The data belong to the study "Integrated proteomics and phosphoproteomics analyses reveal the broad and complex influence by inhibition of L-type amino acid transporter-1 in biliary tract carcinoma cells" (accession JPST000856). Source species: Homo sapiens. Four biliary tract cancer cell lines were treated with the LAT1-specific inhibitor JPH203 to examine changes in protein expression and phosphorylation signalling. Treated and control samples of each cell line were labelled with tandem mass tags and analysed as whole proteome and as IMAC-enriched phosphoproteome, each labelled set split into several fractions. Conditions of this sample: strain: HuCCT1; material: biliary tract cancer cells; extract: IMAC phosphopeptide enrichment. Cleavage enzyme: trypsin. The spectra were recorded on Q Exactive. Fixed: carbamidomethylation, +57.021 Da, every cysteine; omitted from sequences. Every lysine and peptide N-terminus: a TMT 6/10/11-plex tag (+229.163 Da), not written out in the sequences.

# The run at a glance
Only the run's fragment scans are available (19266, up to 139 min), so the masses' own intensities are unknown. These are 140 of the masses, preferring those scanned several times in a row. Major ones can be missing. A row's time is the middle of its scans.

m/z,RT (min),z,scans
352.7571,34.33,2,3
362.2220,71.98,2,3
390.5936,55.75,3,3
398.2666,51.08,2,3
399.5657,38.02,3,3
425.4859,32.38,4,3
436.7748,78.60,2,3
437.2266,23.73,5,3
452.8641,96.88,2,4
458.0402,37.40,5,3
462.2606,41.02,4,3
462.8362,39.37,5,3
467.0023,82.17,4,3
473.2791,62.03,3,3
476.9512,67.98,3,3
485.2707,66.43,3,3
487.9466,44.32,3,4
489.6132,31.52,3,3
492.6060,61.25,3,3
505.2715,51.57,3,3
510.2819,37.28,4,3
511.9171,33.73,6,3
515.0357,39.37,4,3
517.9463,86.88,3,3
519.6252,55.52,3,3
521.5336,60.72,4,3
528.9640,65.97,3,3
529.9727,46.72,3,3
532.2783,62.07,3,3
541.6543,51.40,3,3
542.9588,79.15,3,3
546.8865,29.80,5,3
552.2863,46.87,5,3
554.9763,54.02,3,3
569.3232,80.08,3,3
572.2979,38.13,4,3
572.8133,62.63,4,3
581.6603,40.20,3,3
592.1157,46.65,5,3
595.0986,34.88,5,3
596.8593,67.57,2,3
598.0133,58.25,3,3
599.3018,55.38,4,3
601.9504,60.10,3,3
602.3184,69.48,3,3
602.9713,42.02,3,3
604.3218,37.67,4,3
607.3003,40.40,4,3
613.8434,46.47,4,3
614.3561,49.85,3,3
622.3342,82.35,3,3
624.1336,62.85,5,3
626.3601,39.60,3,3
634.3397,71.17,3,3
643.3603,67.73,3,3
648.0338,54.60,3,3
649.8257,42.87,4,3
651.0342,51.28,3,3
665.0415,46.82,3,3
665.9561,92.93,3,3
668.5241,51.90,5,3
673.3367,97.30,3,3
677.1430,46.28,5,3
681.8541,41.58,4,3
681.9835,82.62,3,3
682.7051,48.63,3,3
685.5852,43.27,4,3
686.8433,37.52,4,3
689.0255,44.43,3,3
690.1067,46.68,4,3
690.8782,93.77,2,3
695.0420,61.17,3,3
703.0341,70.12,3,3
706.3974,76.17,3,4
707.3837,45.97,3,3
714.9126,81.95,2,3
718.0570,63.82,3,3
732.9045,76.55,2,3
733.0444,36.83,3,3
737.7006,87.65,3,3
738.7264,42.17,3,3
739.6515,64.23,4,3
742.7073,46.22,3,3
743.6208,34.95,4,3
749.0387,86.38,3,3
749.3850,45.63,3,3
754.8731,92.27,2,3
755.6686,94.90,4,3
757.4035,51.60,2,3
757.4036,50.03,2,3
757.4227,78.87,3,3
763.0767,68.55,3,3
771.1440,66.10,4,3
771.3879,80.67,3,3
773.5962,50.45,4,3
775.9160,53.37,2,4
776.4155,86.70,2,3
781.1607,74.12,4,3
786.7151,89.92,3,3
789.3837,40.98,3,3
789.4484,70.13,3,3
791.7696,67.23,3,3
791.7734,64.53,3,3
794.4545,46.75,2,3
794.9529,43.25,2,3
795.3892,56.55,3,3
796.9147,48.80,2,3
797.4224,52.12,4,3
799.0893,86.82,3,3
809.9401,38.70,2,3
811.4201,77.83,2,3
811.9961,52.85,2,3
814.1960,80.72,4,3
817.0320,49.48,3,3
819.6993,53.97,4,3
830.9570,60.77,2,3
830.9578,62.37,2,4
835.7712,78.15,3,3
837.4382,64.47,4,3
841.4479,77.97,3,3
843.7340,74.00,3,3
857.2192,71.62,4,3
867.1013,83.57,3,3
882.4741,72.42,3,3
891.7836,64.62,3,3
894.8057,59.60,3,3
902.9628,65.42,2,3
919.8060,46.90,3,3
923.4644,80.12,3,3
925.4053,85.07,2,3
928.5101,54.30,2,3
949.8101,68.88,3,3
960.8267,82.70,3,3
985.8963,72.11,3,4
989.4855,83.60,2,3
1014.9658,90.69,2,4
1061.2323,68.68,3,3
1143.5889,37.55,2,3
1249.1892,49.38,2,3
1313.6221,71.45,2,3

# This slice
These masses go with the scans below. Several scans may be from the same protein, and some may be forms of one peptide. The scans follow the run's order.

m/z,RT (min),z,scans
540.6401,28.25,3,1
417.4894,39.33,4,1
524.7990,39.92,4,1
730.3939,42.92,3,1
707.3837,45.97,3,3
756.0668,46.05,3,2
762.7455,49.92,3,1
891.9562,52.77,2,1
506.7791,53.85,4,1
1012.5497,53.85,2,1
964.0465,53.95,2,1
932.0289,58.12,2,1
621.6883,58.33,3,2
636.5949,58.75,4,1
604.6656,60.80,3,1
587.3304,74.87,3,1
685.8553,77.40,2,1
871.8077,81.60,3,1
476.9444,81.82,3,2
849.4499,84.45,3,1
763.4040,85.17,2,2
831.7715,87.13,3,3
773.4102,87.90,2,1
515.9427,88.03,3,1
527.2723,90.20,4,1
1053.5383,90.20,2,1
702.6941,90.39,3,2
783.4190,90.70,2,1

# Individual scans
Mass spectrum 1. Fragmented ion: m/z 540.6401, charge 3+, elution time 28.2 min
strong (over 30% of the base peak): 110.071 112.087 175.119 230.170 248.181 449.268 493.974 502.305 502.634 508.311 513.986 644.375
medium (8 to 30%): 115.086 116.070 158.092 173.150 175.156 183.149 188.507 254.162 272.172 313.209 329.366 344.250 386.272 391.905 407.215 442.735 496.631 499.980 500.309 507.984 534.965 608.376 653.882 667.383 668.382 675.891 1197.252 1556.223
What it could be: {"RRT(ph)PRPLTSAR": "90%"}
Protein: Ribosomal RNA processing protein 1 homolog A (RRP1, P56182)
Fragment ions: 112.087 is immonium R-NH3, 158.092 is y1-NH3, 175.119 is y1, 230.170 is cleaved tag, 313.209 is b3-H3PO4++, 386.272 is b1, 449.268 is y8++, 507.984 is p-H3PO4+++, 534.965 is p-NH3+++, 644.375 is y6

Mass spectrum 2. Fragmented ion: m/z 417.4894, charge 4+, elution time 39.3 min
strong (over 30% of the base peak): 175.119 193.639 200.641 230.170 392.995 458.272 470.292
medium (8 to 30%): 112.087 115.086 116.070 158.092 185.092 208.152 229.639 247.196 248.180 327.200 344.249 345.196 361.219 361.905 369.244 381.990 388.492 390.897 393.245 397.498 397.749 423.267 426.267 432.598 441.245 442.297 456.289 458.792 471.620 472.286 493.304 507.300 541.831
What it could be: {"RTPS(ph)TKPSVR": "85%", "RTPST(ph)KPSVR": "5%", "RT(ph)PSTKPSVR": "5%"}
Protein: Protein MTSS 1 (MTSS1, O43312)
Fragment ions (best match): 112.087 is immonium R-NH3, 158.092 is y1-NH3, 175.119 is y1, 185.092 is PS internal, 193.639 is b1++, 229.639 is y4++, 230.170 is cleaved tag, 327.200 is b4-H3PO4++, 361.219 is y3, 392.995 is p-H3PO4++++, 393.245 is p-H3PO4++++ isotope, 441.245 is y4-NH3, 458.272 is y4, 458.792 is y6++, 470.292 is b2-NH3, 493.304 is y7-H3PO4++, 541.831 is y8-H3PO4++

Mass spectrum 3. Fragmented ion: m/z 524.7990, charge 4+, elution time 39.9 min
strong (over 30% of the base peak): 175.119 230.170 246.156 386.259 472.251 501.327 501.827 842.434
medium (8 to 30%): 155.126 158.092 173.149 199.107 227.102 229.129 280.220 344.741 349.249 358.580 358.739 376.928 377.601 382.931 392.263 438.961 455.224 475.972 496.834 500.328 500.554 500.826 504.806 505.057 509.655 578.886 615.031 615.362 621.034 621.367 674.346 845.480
What it could be: {"KEKT(ph)PATTPEAR": "99%"}
Protein: THO complex subunit 2 (THOC2, Q8NI27)
Fragment ions: 158.092 is y1-NH3, 175.119 is y1, 229.129 is y2-NH3, 230.170 is cleaved tag, 246.156 is y2, 358.580 is b3+++, 358.739 is b2++, 455.224 is y4-NH3, 472.251 is y4, 578.886 is b4-H3PO4++, 674.346 is y6, 842.434 is y8

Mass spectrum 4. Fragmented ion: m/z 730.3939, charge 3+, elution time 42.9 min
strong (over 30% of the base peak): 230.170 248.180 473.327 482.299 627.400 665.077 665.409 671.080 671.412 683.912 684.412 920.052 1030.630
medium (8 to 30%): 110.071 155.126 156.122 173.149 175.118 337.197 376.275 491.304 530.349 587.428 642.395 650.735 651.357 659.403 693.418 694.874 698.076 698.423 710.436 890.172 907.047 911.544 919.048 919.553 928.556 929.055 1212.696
What it could be: {"KTTTAS(ph)PRT(ph)PGPK": "70%", "KTT(ph)TASPRT(ph)PGPK": "10%", "KT(ph)TTASPRT(ph)PGPK": "10%", "KTTT(ph)ASPRT(ph)PGPK": "5%"}
Protein: Microtubule-actin cross-linking factor 1, isoforms 6/7 (MACF1, O94854)
Fragment ions (best match): 230.170 is cleaved tag, 376.275 is y1, 473.327 is y2, 482.299 is y7-H3PO4++, 530.349 is y3, 587.428 is b1, 627.400 is y4, 642.395 is b8-H3PO4++, 710.436 is y5-H3PO4, 1030.630 is b6-H3PO4

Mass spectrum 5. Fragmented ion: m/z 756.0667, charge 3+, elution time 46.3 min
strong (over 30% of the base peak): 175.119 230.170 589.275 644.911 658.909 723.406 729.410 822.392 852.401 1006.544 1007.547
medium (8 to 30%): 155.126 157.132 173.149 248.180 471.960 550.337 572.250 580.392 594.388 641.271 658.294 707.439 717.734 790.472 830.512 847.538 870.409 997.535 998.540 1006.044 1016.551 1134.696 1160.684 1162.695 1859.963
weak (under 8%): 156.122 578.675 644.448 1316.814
What it could be: {"GKGEKEPPS(ph)PGMER": "99%"}
Protein: Ribosomal RNA processing protein 1 homolog A (RRP1, P56182)
Fragment ions: 175.119 is y1, 230.170 is cleaved tag, 572.250 is y5-NH3, 589.275 is y5, 594.388 is b5++, 644.448 is b2, 658.294 is y6-H3PO4, 658.909 is b6++, 707.439 is b7++, 723.406 is p-H3PO4+++, 790.472 is b9-H3PO4++, 830.512 is b4, 852.401 is y8-H3PO4, 1316.814 is b6

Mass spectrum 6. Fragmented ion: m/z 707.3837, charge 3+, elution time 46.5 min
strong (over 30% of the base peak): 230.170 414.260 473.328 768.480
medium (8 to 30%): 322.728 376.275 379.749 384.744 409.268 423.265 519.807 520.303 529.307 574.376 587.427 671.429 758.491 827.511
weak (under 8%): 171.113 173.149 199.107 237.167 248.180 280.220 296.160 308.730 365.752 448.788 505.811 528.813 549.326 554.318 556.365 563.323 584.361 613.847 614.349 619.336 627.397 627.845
What it could be: {"KGNS(ph)PNSEPPTPK": "90%", "KGNSPNS(ph)EPPTPK": "10%"}
Protein: Protein PRRC2A (PRRC2A, P48634)
Fragment ions (best match): 171.113 is PT-CO internal, 199.107 is PT internal, 230.170 is cleaved tag, 237.167 is y2++, 296.160 is PPT internal, 322.728 is b2++, 376.275 is y1, 379.749 is b3++, 384.744 is y5++, 414.260 is b4-H3PO4++, 473.328 is y2, 519.807 is b6-H3PO4++, 556.365 is y3-H2O, 563.323 is b7-H3PO4++, 574.376 is y3, 587.427 is b1, 627.845 is b8-H3PO4++, 671.429 is y4, 758.491 is b3, 768.480 is y5, 827.511 is b4-H3PO4

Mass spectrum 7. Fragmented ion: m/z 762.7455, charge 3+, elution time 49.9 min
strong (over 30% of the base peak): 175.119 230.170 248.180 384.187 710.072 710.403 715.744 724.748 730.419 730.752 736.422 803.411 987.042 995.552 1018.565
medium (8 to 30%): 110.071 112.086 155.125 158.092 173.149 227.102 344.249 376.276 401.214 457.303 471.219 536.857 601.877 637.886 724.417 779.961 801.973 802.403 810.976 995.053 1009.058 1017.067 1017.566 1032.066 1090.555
What it could be: {"RKTS(ph)SVSSISQVSPER": "60%", "RKT(ph)SSVSSISQVSPER": "15%"}
Protein: Phosphatidylinositol 4-kinase alpha (PI4KA, P42356), if the peptide is right
Fragment ions (best match): 112.086 is immonium R-NH3, 158.092 is y1-NH3, 175.119 is y1, 230.170 is cleaved tag, 384.187 is y3-NH3, 401.214 is y3, 457.303 is b4-H3PO4++, 471.219 is y4-NH3, 802.403 is y7

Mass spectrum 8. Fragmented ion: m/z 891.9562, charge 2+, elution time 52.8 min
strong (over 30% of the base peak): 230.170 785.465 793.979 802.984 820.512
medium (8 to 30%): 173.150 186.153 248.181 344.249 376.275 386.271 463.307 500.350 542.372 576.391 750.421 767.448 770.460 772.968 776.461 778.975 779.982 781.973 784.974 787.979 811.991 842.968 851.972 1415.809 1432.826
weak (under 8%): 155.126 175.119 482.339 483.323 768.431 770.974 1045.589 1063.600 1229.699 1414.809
What it could be: {"RRS(ph)SS(ph)PFLSK": "40%", "RRSS(ph)S(ph)PFLSK": "40%", "RRS(ph)S(ph)SPFLSK": "15%"}
Protein: Cyclin-dependent kinase 12 (CDK12, Q9NYV4)
Fragment ions (best match): 230.170 is cleaved tag, 376.275 is y1, 386.271 is b1, 463.307 is y2, 542.372 is b2, 576.391 is y3, 820.512 is y5, 842.968 is p-H3PO4++

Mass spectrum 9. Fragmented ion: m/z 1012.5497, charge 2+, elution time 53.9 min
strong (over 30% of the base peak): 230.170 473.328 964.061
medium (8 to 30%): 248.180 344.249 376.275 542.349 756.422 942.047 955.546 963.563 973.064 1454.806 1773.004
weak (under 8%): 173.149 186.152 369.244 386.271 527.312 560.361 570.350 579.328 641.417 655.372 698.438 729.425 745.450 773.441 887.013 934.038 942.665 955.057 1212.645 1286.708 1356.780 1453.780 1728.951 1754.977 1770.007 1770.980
What it could be: {"RASAGTPSLSAGVS(ph)PK": "95%"}
Protein: Histone-lysine N-methyltransferase, H3 lysine-79 specific (DOT1L, Q8TEK3)
Fragment ions: 230.170 is cleaved tag, 376.275 is y1, 386.271 is b1, 473.328 is y2, 527.312 is b3-NH3, 542.349 is y3-H3PO4, 579.328 is b10++, 641.417 is y4-H3PO4, 655.372 is b5-NH3, 698.438 is y5-H3PO4, 745.450 is a6, 756.422 is b6-NH3, 773.441 is b6, 963.563 is p-H3PO4++, 1453.780 is b14-H3PO4

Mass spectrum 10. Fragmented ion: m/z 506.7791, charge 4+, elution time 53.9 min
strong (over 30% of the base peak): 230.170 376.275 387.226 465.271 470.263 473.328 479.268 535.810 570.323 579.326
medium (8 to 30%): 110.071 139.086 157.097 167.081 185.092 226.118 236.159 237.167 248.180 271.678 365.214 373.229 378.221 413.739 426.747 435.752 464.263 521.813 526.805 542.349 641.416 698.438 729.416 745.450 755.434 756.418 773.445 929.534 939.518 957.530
Same neutral mass as scan 9, in a different charge state and at about the same time. Shared peaks include that scan's b6, b10++, y1 and y2.
What it could be: {"RASAGTPSLSAGVS(ph)PK": "99%"}
Protein: Histone-lysine N-methyltransferase, H3 lysine-79 specific (DOT1L, Q8TEK3)
Fragment ions: 157.097 is GV internal, 167.081 is PS-H2O internal, 185.092 is PS internal, 230.170 is cleaved tag, 237.167 is y2++, 271.678 is y3-H3PO4++, 376.275 is y1, 378.221 is b6-H2O++, 387.226 is b6++, 426.747 is b7-H2O++, 435.752 is b7++, 470.263 is b8-H2O++, 473.328 is y2, 479.268 is b8++, 526.805 is b9-H2O++, 535.810 is b9++, 542.349 is y3-H3PO4, 570.323 is b10-H2O++, 579.326 is b10++, 641.416 is y4-H3PO4, 698.438 is y5-H3PO4, 745.450 is a6, 755.434 is b6-H2O, 756.418 is b6-NH3, 773.445 is b6, 929.534 is a8, 939.518 is b8-H2O, 957.530 is b8

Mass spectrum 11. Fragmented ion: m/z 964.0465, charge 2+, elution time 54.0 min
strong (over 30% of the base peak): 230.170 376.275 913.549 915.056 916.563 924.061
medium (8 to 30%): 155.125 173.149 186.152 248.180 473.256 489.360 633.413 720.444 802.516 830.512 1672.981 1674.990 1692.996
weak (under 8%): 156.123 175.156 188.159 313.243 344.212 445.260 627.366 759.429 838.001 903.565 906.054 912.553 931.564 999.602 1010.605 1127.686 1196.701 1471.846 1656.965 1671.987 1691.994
What it could be: {"GGEKT(ph)PVSGSLK": "99%"}
Protein: THO complex subunit 2 (THOC2, Q8NI27)
Fragment ions: 230.170 is cleaved tag, 344.212 is b2, 376.275 is y1, 445.260 is a3, 473.256 is b3, 489.360 is y2, 627.366 is b9-H3PO4++, 633.413 is y4, 720.444 is y5, 802.516 is a4, 830.512 is b4, 913.549 is b5-H3PO4, 915.056 is p-H3PO4++, 916.563 is y7, 999.602 is y8-H3PO4, 1010.605 is b6-H3PO4, 1196.701 is b8-H3PO4

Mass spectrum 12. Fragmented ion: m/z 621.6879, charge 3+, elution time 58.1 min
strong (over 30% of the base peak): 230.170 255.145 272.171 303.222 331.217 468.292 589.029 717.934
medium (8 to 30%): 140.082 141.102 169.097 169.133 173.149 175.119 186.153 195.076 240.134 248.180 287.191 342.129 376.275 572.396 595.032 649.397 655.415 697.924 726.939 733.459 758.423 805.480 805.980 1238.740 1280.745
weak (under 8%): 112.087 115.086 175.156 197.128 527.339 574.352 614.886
What it could be: {"TPVSGSLKS(ph)PVPR": "99%"}
Protein: THO complex subunit 2 (THOC2, Q8NI27)
Fragment ions: 112.087 is immonium R-NH3, 169.133 is PV-CO internal, 175.119 is y1, 197.128 is PV internal, 230.170 is cleaved tag, 255.145 is y2-NH3, 272.171 is y2, 303.222 is a1, 331.217 is b1, 468.292 is y4, 527.339 is b3, 589.029 is p-H3PO4+++, 614.886 is b8++, 649.397 is b9-H3PO4++, 697.924 is b10-H3PO4++, 717.934 is y12-H3PO4++, 758.423 is b6, 1238.740 is y10-H3PO4

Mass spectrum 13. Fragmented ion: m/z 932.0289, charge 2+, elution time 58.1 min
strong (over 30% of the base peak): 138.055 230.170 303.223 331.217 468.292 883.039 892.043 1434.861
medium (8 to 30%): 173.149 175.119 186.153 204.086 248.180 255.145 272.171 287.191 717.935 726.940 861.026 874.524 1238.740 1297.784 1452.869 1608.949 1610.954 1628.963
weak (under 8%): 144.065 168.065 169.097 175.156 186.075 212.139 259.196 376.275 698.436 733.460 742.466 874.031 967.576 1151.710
Same neutral mass as scan 12, in a different charge state and at about the same time. Shared peaks include scan 12's b1, y1, y2 and y4.
What it could be: {"TPVSGSLKS(ph)PVPR": "90%", "TPVSGS(ph)LKSPVPR": "5%"}
Protein: THO complex subunit 2 (THOC2, Q8NI27)
Fragment ions (best match): 175.119 is y1, 230.170 is cleaved tag, 255.145 is y2-NH3, 272.171 is y2, 303.223 is a1, 331.217 is b1, 468.292 is y4, 717.935 is y12-H3PO4++, 883.039 is p-H3PO4++, 1151.710 is y9-H3PO4, 1238.740 is y10-H3PO4, 1297.784 is b9-H3PO4, 1434.861 is y12-H3PO4

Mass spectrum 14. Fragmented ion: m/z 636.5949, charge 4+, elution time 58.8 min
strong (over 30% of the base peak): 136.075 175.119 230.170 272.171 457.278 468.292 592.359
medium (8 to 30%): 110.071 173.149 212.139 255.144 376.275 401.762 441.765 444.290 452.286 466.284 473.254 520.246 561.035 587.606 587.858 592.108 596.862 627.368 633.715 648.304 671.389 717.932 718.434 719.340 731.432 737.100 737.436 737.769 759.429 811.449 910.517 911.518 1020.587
Compared with scan 13, the neutral mass is about 680.31 Da heavier. The peaks in common include that scan's y1, y2 and y4.
What it could be: {"GGEKT(ph)PVSGSLKS(ph)PVPR": "75%", "GGEKT(ph)PVSGS(ph)LKSPVPR": "5%"}
Protein: THO complex subunit 2 (THOC2, Q8NI27)
Fragment ions (best match): 175.119 is y1, 230.170 is cleaved tag, 255.144 is y2-NH3, 272.171 is y2, 457.278 is b5-H3PO4++, 468.292 is y4, 473.254 is b3, 627.368 is b9-H3PO4++, 717.932 is y12-H3PO4++, 718.434 is y12-H3PO4++ isotope

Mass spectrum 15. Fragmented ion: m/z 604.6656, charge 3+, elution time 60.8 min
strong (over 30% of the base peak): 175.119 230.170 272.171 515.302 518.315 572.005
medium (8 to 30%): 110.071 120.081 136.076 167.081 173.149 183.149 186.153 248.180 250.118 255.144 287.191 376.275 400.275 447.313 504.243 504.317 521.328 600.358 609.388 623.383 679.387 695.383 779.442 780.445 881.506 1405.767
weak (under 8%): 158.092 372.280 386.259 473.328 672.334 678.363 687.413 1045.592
What it could be: {"GLDYKPIQS(ph)PR": "99%"}
Protein: Isoform 2 of Myomegalin (PDE4DIP, Q5VU43-2) (or a close relative)
Fragment ions: 136.076 is immonium Y, 158.092 is y1-NH3, 175.119 is y1, 230.170 is cleaved tag, 255.144 is y2-NH3, 272.171 is y2, 287.191 is b1, 372.280 is a2, 400.275 is b2, 515.302 is b3, 518.315 is b5++, 521.328 is YK internal, 572.005 is p-H3PO4+++, 600.358 is y8-H3PO4++, 623.383 is b7++, 678.363 is b4, 679.387 is y6-H3PO4, 687.413 is b8++

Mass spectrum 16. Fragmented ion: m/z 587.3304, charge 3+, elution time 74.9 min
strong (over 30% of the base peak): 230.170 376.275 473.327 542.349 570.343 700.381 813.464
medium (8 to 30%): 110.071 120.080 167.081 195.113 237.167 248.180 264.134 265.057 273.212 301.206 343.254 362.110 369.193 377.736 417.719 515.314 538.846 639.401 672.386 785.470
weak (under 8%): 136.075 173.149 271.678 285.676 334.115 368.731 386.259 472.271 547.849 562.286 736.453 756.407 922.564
What it could be: {"AGGGDLLLPPS(ph)PK": "99%"}
Protein: Brefeldin A-inhibited guanine nucleotide-exchange protein 3 (ARFGEF3, Q5TH69)
Fragment ions: 195.113 is PP internal, 230.170 is cleaved tag, 237.167 is y2++, 265.057 is PS(ph) internal, 271.678 is y3-H3PO4++, 273.212 is a1, 301.206 is b1, 362.110 is PPS(ph) internal, 368.731 is y5-H3PO4++, 369.193 is y4++, 376.275 is y1, 417.719 is y5++, 472.271 is b4, 473.327 is y2, 542.349 is y3-H3PO4, 639.401 is y4-H3PO4, 672.386 is a6, 700.381 is b6, 736.453 is y5-H3PO4, 785.470 is a7, 813.464 is b7

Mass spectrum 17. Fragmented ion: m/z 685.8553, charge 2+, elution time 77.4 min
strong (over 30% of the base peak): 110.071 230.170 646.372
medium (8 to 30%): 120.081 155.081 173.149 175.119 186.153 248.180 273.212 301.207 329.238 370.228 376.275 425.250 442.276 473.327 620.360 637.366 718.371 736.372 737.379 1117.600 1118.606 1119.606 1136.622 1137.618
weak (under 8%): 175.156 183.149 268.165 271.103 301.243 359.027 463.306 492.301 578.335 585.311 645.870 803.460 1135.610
What it could be: {"AS(ph)FSNLPGLR": "75%", "ASFS(ph)NLPGLR": "20%"}
Protein: G-protein-signaling modulator 2 (GPSM2, P81274)
Fragment ions (best match): 120.081 is immonium F, 175.119 is y1, 230.170 is cleaved tag, 273.212 is a1, 301.207 is b1, 370.228 is b2-H3PO4, 425.250 is y4-NH3, 442.276 is y4, 718.371 is b5-H3PO4

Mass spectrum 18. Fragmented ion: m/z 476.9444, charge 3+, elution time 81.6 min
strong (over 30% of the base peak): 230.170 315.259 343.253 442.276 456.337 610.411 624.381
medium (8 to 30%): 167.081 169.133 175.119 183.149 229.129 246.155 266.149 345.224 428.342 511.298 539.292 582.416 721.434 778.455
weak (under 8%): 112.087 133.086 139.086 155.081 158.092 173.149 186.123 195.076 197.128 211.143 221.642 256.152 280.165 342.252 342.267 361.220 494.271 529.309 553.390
What it could be: {"LIPGPLS(ph)PVAR": "99%"}
Protein: Protein PRRC2A (PRRC2A, P48634)
Fragment ions: 112.087 is immonium R-NH3, 155.081 is PG internal, 158.092 is y1-NH3, 169.133 is PV-CO internal, 175.119 is y1, 183.149 is IP-CO internal, 197.128 is PV internal, 211.143 is IP internal, 221.642 is y4++, 229.129 is y2-NH3, 230.170 is cleaved tag, 246.155 is y2, 256.152 is y5-H3PO4++, 315.259 is a1, 343.253 is b1, 345.224 is y3, 361.220 is y7-H3PO4++, 428.342 is a2, 442.276 is y4, 456.337 is b2, 511.298 is y5-H3PO4, 553.390 is b3, 582.416 is a4, 610.411 is b4, 624.381 is y6-H3PO4, 721.434 is y7-H3PO4, 778.455 is y8-H3PO4

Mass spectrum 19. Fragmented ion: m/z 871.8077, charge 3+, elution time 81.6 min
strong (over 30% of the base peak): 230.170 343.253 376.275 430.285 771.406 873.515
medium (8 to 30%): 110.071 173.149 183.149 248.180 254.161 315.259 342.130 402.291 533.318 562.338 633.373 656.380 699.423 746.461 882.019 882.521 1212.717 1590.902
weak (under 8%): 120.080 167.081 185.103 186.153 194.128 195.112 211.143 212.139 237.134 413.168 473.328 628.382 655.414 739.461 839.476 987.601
What it could be: {"LSPQDPRPLS(ph)PGALQLAGEK at M+1": "75%", "LS(ph)PQDPRPLSPGALQLAGEK at M+1": "15%"}
Protein: Histone-lysine N-methyltransferase, H3 lysine-79 specific (DOT1L, Q8TEK3)
Fragment ions (best match): 230.170 is cleaved tag, 315.259 is a1, 343.253 is b1, 376.275 is y1, 402.291 is a2, 430.285 is b2, 562.338 is y3, 633.373 is y4, 746.461 is y5, 987.601 is y7, 1212.717 is y10

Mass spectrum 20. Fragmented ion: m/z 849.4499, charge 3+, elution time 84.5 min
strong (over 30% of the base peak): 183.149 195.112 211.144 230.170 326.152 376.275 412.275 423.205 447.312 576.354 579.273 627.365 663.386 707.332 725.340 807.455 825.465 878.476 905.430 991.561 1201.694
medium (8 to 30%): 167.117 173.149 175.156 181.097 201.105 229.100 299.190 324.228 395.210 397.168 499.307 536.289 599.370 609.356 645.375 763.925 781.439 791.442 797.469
What it could be: {"S(ph)LSQPTPPPMPILSQSEAK": "99%"}
Protein: Microtubule-actin cross-linking factor 1, isoforms 6/7 (MACF1, O94854)
Fragment ions: 167.117 is PP-CO internal, 183.149 is PI-CO internal, 195.112 is PP internal, 201.105 is PM-CO internal, 211.144 is PI internal, 229.100 is PM internal, 230.170 is cleaved tag, 324.228 is PIL internal, 326.152 is PPM internal, 376.275 is y1, 397.168 is b1, 412.275 is b2-H3PO4, 423.205 is PPPM internal, 447.312 is y2, 499.307 is b3-H3PO4, 536.289 is PPMPI internal, 576.354 is y3, 579.273 is b3-H2O, 627.365 is b4-H3PO4, 645.375 is y4-H2O, 663.386 is y4, 707.332 is b4-H2O, 725.340 is b4, 763.925 is y12++, 791.442 is y5, 825.465 is b6-H3PO4, 878.476 is y6, 905.430 is b6-H2O, 991.561 is y7, 1201.694 is y9

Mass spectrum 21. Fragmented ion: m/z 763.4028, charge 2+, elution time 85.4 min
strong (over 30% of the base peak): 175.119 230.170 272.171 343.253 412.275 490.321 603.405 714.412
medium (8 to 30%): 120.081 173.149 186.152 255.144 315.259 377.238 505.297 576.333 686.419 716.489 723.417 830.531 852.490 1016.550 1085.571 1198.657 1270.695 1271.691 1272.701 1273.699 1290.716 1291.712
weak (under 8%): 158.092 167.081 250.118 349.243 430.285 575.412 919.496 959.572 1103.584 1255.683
What it could be: {"LFLINEQS(ph)PR": "99%"}
Protein: Nucleolus and neural progenitor protein (NEPRO, Q6NW34)
Fragment ions: 120.081 is immonium F, 158.092 is y1-NH3, 175.119 is y1, 230.170 is cleaved tag, 255.144 is y2-NH3, 272.171 is y2, 315.259 is a1, 343.253 is b1, 490.321 is b2, 575.412 is a3, 603.405 is b3, 714.412 is p-H3PO4++, 716.489 is b4, 830.531 is b5, 959.572 is b6, 1085.571 is y9-H3PO4

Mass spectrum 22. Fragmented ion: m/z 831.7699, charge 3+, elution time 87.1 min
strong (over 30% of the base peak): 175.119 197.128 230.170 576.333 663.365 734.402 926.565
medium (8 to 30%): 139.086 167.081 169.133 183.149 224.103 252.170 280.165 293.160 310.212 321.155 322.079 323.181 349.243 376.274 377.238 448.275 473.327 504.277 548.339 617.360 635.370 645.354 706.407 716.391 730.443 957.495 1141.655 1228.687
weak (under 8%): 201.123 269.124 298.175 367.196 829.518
What it could be: {"FAQSAPGSPLS(ph)SQPVLITVQ(deam)R": "90%"}
Protein: Forkhead box protein K2 (FOXK2, Q01167)
Fragment ions: 169.133 is PV-CO internal, 175.119 is y1, 197.128 is PV internal, 201.123 is TV internal, 230.170 is cleaved tag, 280.165 is SPL-H2O internal, 298.175 is SPL internal, 310.212 is PVL internal, 349.243 is a1, 377.238 is b1, 448.275 is b2, 504.277 is y4, 548.339 is a3, 576.333 is b3, 617.360 is y5, 635.370 is a4, 645.354 is b4-H2O, 663.365 is b4, 706.407 is a5, 716.391 is b5-H2O, 730.443 is y6, 734.402 is b5, 829.518 is y7, 926.565 is y8, 957.495 is b8-H2O, 1141.655 is y10

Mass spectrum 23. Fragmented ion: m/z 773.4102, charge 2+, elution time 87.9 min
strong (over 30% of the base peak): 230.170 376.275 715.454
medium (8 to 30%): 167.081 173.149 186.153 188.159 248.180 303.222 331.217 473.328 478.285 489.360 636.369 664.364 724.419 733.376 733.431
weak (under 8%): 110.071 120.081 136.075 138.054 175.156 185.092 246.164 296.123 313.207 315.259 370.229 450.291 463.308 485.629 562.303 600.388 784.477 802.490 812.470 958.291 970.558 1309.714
What it could be: {"TFWS(ph)PELK": "99%"}
Protein: ELKS/Rab6-interacting/CAST family member 1 (ERC1, Q8IUD2) (or a close relative)
Fragment ions: 120.081 is immonium F, 230.170 is cleaved tag, 303.222 is a1, 331.217 is b1, 376.275 is y1, 450.291 is a2, 478.285 is b2, 489.360 is y2, 600.388 is y3-H2O, 636.369 is a3, 664.364 is b3, 715.454 is y4, 724.419 is p-H3PO4++, 784.477 is y5-H3PO4, 970.558 is y6-H3PO4

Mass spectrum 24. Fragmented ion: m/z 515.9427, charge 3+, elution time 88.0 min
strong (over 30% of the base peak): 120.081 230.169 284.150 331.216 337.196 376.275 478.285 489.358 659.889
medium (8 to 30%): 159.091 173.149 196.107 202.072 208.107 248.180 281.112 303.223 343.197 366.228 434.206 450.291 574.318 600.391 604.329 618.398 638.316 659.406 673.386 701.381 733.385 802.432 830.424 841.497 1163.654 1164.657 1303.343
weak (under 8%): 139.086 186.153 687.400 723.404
Same neutral mass as scan 23, at another charge and at about the same time. The peaks in common include that scan's b1, b2, y1 and y2.
What it could be: {"TFWS(ph)PELK": "99%"}
Protein: ELKS/Rab6-interacting/CAST family member 1 (ERC1, Q8IUD2) (or a close relative)
Fragment ions: 120.081 is immonium F, 159.091 is immonium W, 230.169 is cleaved tag, 303.223 is a1, 331.216 is b1, 376.275 is y1, 450.291 is a2, 478.285 is b2, 489.358 is y2, 600.391 is y3-H2O, 618.398 is y3, 733.385 is b4-H3PO4

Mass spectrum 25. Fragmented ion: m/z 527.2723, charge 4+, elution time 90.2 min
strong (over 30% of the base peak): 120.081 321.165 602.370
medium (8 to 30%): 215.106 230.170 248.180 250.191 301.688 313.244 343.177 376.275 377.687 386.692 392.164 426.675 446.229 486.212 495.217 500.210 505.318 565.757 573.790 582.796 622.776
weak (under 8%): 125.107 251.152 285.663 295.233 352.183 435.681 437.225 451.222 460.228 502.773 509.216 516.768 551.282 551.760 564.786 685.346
What it could be: {"RDS(ph)DSFLNIFPEK": "98%"}
Protein: Microtubule-actin cross-linking factor 1, isoforms 6/7 (MACF1, O94854)
Fragment ions: 120.081 is immonium F, 230.170 is cleaved tag, 251.152 is b2++, 285.663 is b3-H3PO4++, 301.688 is y3++, 343.177 is b4-H3PO4++, 376.275 is y1, 386.692 is b5-H3PO4++, 392.164 is b4++, 426.675 is b5-H2O++, 435.681 is b5++, 460.228 is b6-H3PO4++, 500.210 is b6-H2O++, 502.773 is p-H3PO4++++, 505.318 is y2, 509.216 is b6++, 516.768 is b7-H3PO4++, 565.757 is b7++, 573.790 is b8-H3PO4++, 602.370 is y3, 622.776 is b8++, 685.346 is b4-H3PO4

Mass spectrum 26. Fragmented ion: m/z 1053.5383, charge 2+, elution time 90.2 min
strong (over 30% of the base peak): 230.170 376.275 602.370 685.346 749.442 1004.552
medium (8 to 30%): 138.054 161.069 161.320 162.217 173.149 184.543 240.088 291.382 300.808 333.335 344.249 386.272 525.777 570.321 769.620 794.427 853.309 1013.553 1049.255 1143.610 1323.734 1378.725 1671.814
What it could be: {"RDS(ph)DSFLNIFPEK": "98%"}
Protein: Microtubule-actin cross-linking factor 1, isoforms 6/7 (MACF1, O94854)
Fragment ions: 230.170 is cleaved tag, 376.275 is y1, 386.272 is b1, 570.321 is b3-H3PO4, 602.370 is y3, 685.346 is b4-H3PO4, 749.442 is y4, 1004.552 is p-H3PO4++, 1323.734 is y9

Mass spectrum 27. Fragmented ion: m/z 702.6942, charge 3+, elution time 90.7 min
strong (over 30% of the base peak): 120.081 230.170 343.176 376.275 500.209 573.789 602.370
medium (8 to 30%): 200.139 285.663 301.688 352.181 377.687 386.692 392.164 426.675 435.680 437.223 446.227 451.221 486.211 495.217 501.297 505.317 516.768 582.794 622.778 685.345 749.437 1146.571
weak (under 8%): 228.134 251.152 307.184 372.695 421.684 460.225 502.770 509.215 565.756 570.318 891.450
The same neutral mass as scan 25, in a different charge state and at about the same time. The peaks in common include that scan's b5++, b6++, b7++, b8++, y1, y2, y3 and y3++.
What it could be: {"RDS(ph)DSFLNIFPEK": "99%"}
Protein: Microtubule-actin cross-linking factor 1, isoforms 6/7 (MACF1, O94854)
Fragment ions: 120.081 is immonium F, 200.139 is LN-CO internal, 228.134 is LN internal, 230.170 is cleaved tag, 251.152 is b2++, 285.663 is b3-H3PO4++, 301.688 is y3++, 343.176 is b4-H3PO4++, 376.275 is y1, 386.692 is b5-H3PO4++, 392.164 is b4++, 426.675 is b5-H2O++, 435.680 is b5++, 460.225 is b6-H3PO4++, 500.209 is b6-H2O++, 501.297 is b2, 505.317 is y2, 509.215 is b6++, 516.768 is b7-H3PO4++, 565.756 is b7++, 570.318 is b3-H3PO4, 573.789 is b8-H3PO4++, 602.370 is y3, 622.778 is b8++, 685.345 is b4-H3PO4, 749.437 is y4, 1146.571 is b8-H3PO4

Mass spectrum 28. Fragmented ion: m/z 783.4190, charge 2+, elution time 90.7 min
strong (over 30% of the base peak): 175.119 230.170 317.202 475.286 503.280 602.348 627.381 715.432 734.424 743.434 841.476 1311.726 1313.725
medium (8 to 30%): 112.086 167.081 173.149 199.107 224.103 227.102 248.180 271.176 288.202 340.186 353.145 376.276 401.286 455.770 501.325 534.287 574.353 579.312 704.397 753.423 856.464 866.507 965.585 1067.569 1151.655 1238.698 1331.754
What it could be: {"SWVIGS(ph)PEILR": "99%"}
Protein: Microtubule-associated serine/threonine-protein kinase 2 (MAST2, Q6P0Q8)
Fragment ions: 112.086 is immonium R-NH3, 175.119 is y1, 199.107 is PE-CO internal, 227.102 is PE internal, 230.170 is cleaved tag, 271.176 is y2-NH3, 288.202 is y2, 317.202 is b1, 340.186 is PEI internal, 401.286 is y3, 475.286 is a2, 503.280 is b2, 574.353 is a3, 602.348 is b3, 627.381 is y5, 715.432 is b4, 734.424 is p-H3PO4++, 753.423 is y7-H3PO4, 841.476 is b6-H3PO4, 866.507 is y8-H3PO4, 1067.569 is b8-H3PO4, 1151.655 is y10-H3PO4

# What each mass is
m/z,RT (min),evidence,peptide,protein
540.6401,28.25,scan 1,RRT(ph)PRPLTSAR,RRP1
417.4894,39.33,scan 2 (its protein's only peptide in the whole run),RTPS(ph)TKPSVR (site uncertain),MTSS1 (rests on one peptide)
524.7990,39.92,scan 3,KEKT(ph)PATTPEAR,THOC2
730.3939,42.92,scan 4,KTTTAS(ph)PRT(ph)PGPK (site uncertain),MACF1
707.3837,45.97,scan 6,KGNS(ph)PNSEPPTPK (site uncertain),PRRC2A
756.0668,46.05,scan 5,GKGEKEPPS(ph)PGMER,RRP1
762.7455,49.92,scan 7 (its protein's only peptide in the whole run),RKTS(ph)SVSSISQVSPER (uncertain),"PI4KA, if the peptide is right (rests on one peptide)"
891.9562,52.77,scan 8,RRS(ph)SS(ph)PFLSK (site uncertain),CDK12
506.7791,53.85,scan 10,RASAGTPSLSAGVS(ph)PK,DOT1L
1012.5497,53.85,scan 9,RASAGTPSLSAGVS(ph)PK,DOT1L
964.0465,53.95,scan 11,GGEKT(ph)PVSGSLK,THOC2
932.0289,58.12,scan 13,TPVSGSLKS(ph)PVPR (site uncertain),THOC2
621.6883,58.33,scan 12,TPVSGSLKS(ph)PVPR,THOC2
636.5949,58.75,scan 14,GGEKT(ph)PVSGSLKS(ph)PVPR (site uncertain),THOC2
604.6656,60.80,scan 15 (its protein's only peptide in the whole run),GLDYKPIQS(ph)PR,PDE4DIP (or a close relative) (rests on one peptide)
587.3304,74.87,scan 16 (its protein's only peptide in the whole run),AGGGDLLLPPS(ph)PK,ARFGEF3 (rests on one peptide)
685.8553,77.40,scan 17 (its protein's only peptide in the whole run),AS(ph)FSNLPGLR (site uncertain),GPSM2 (rests on one peptide)
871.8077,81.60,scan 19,LSPQDPRPLS(ph)PGALQLAGEK at M+1 (site uncertain),DOT1L
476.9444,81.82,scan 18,LIPGPLS(ph)PVAR,PRRC2A
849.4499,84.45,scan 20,S(ph)LSQPTPPPMPILSQSEAK,MACF1
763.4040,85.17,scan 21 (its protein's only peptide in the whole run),LFLINEQS(ph)PR,NEPRO (rests on one peptide)
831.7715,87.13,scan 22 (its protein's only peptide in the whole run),FAQSAPGSPLS(ph)SQPVLITVQ(deam)R,FOXK2 (rests on one peptide)
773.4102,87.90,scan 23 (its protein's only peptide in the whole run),TFWS(ph)PELK,ERC1 (or a close relative) (rests on one peptide)
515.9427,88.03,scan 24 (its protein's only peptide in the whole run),TFWS(ph)PELK,ERC1 (or a close relative) (rests on one peptide)
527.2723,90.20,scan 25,RDS(ph)DSFLNIFPEK,MACF1
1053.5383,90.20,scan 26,RDS(ph)DSFLNIFPEK,MACF1
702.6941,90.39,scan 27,RDS(ph)DSFLNIFPEK,MACF1
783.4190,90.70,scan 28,SWVIGS(ph)PEILR,MAST2

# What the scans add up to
- Scans 1 and 5: 2 peptides of Ribosomal RNA processing protein 1 homolog A (RRP1, P56182). These scans cover residues 375-388 and 434-444 of its 461 residues.
- Scans 3, 11, 12, 13 and 14: 4 peptides of THO complex subunit 2 (THOC2, Q8NI27). These scans cover residues 1282-1293 and 1381-1397 of its 1593 residues.
- Scans 4, 20, 25, 26 and 27: 3 peptides of Microtubule-actin cross-linking factor 1, isoforms 6/7 (MACF1, O94854). These scans cover residues 800-812, 3094-3112 and 3502-3514 of its 3515 residues.
- Scans 6 and 18: 2 peptides of Protein PRRC2A (PRRC2A, P48634). These scans cover residues 377-389 and 1213-1223 of its 2157 residues.
- Scans 9, 10 and 19: 2 peptides of Histone-lysine N-methyltransferase, H3 lysine-79 specific (DOT1L, Q8TEK3). These scans cover residues 825-844 and 1091-1106 of its 1537 residues.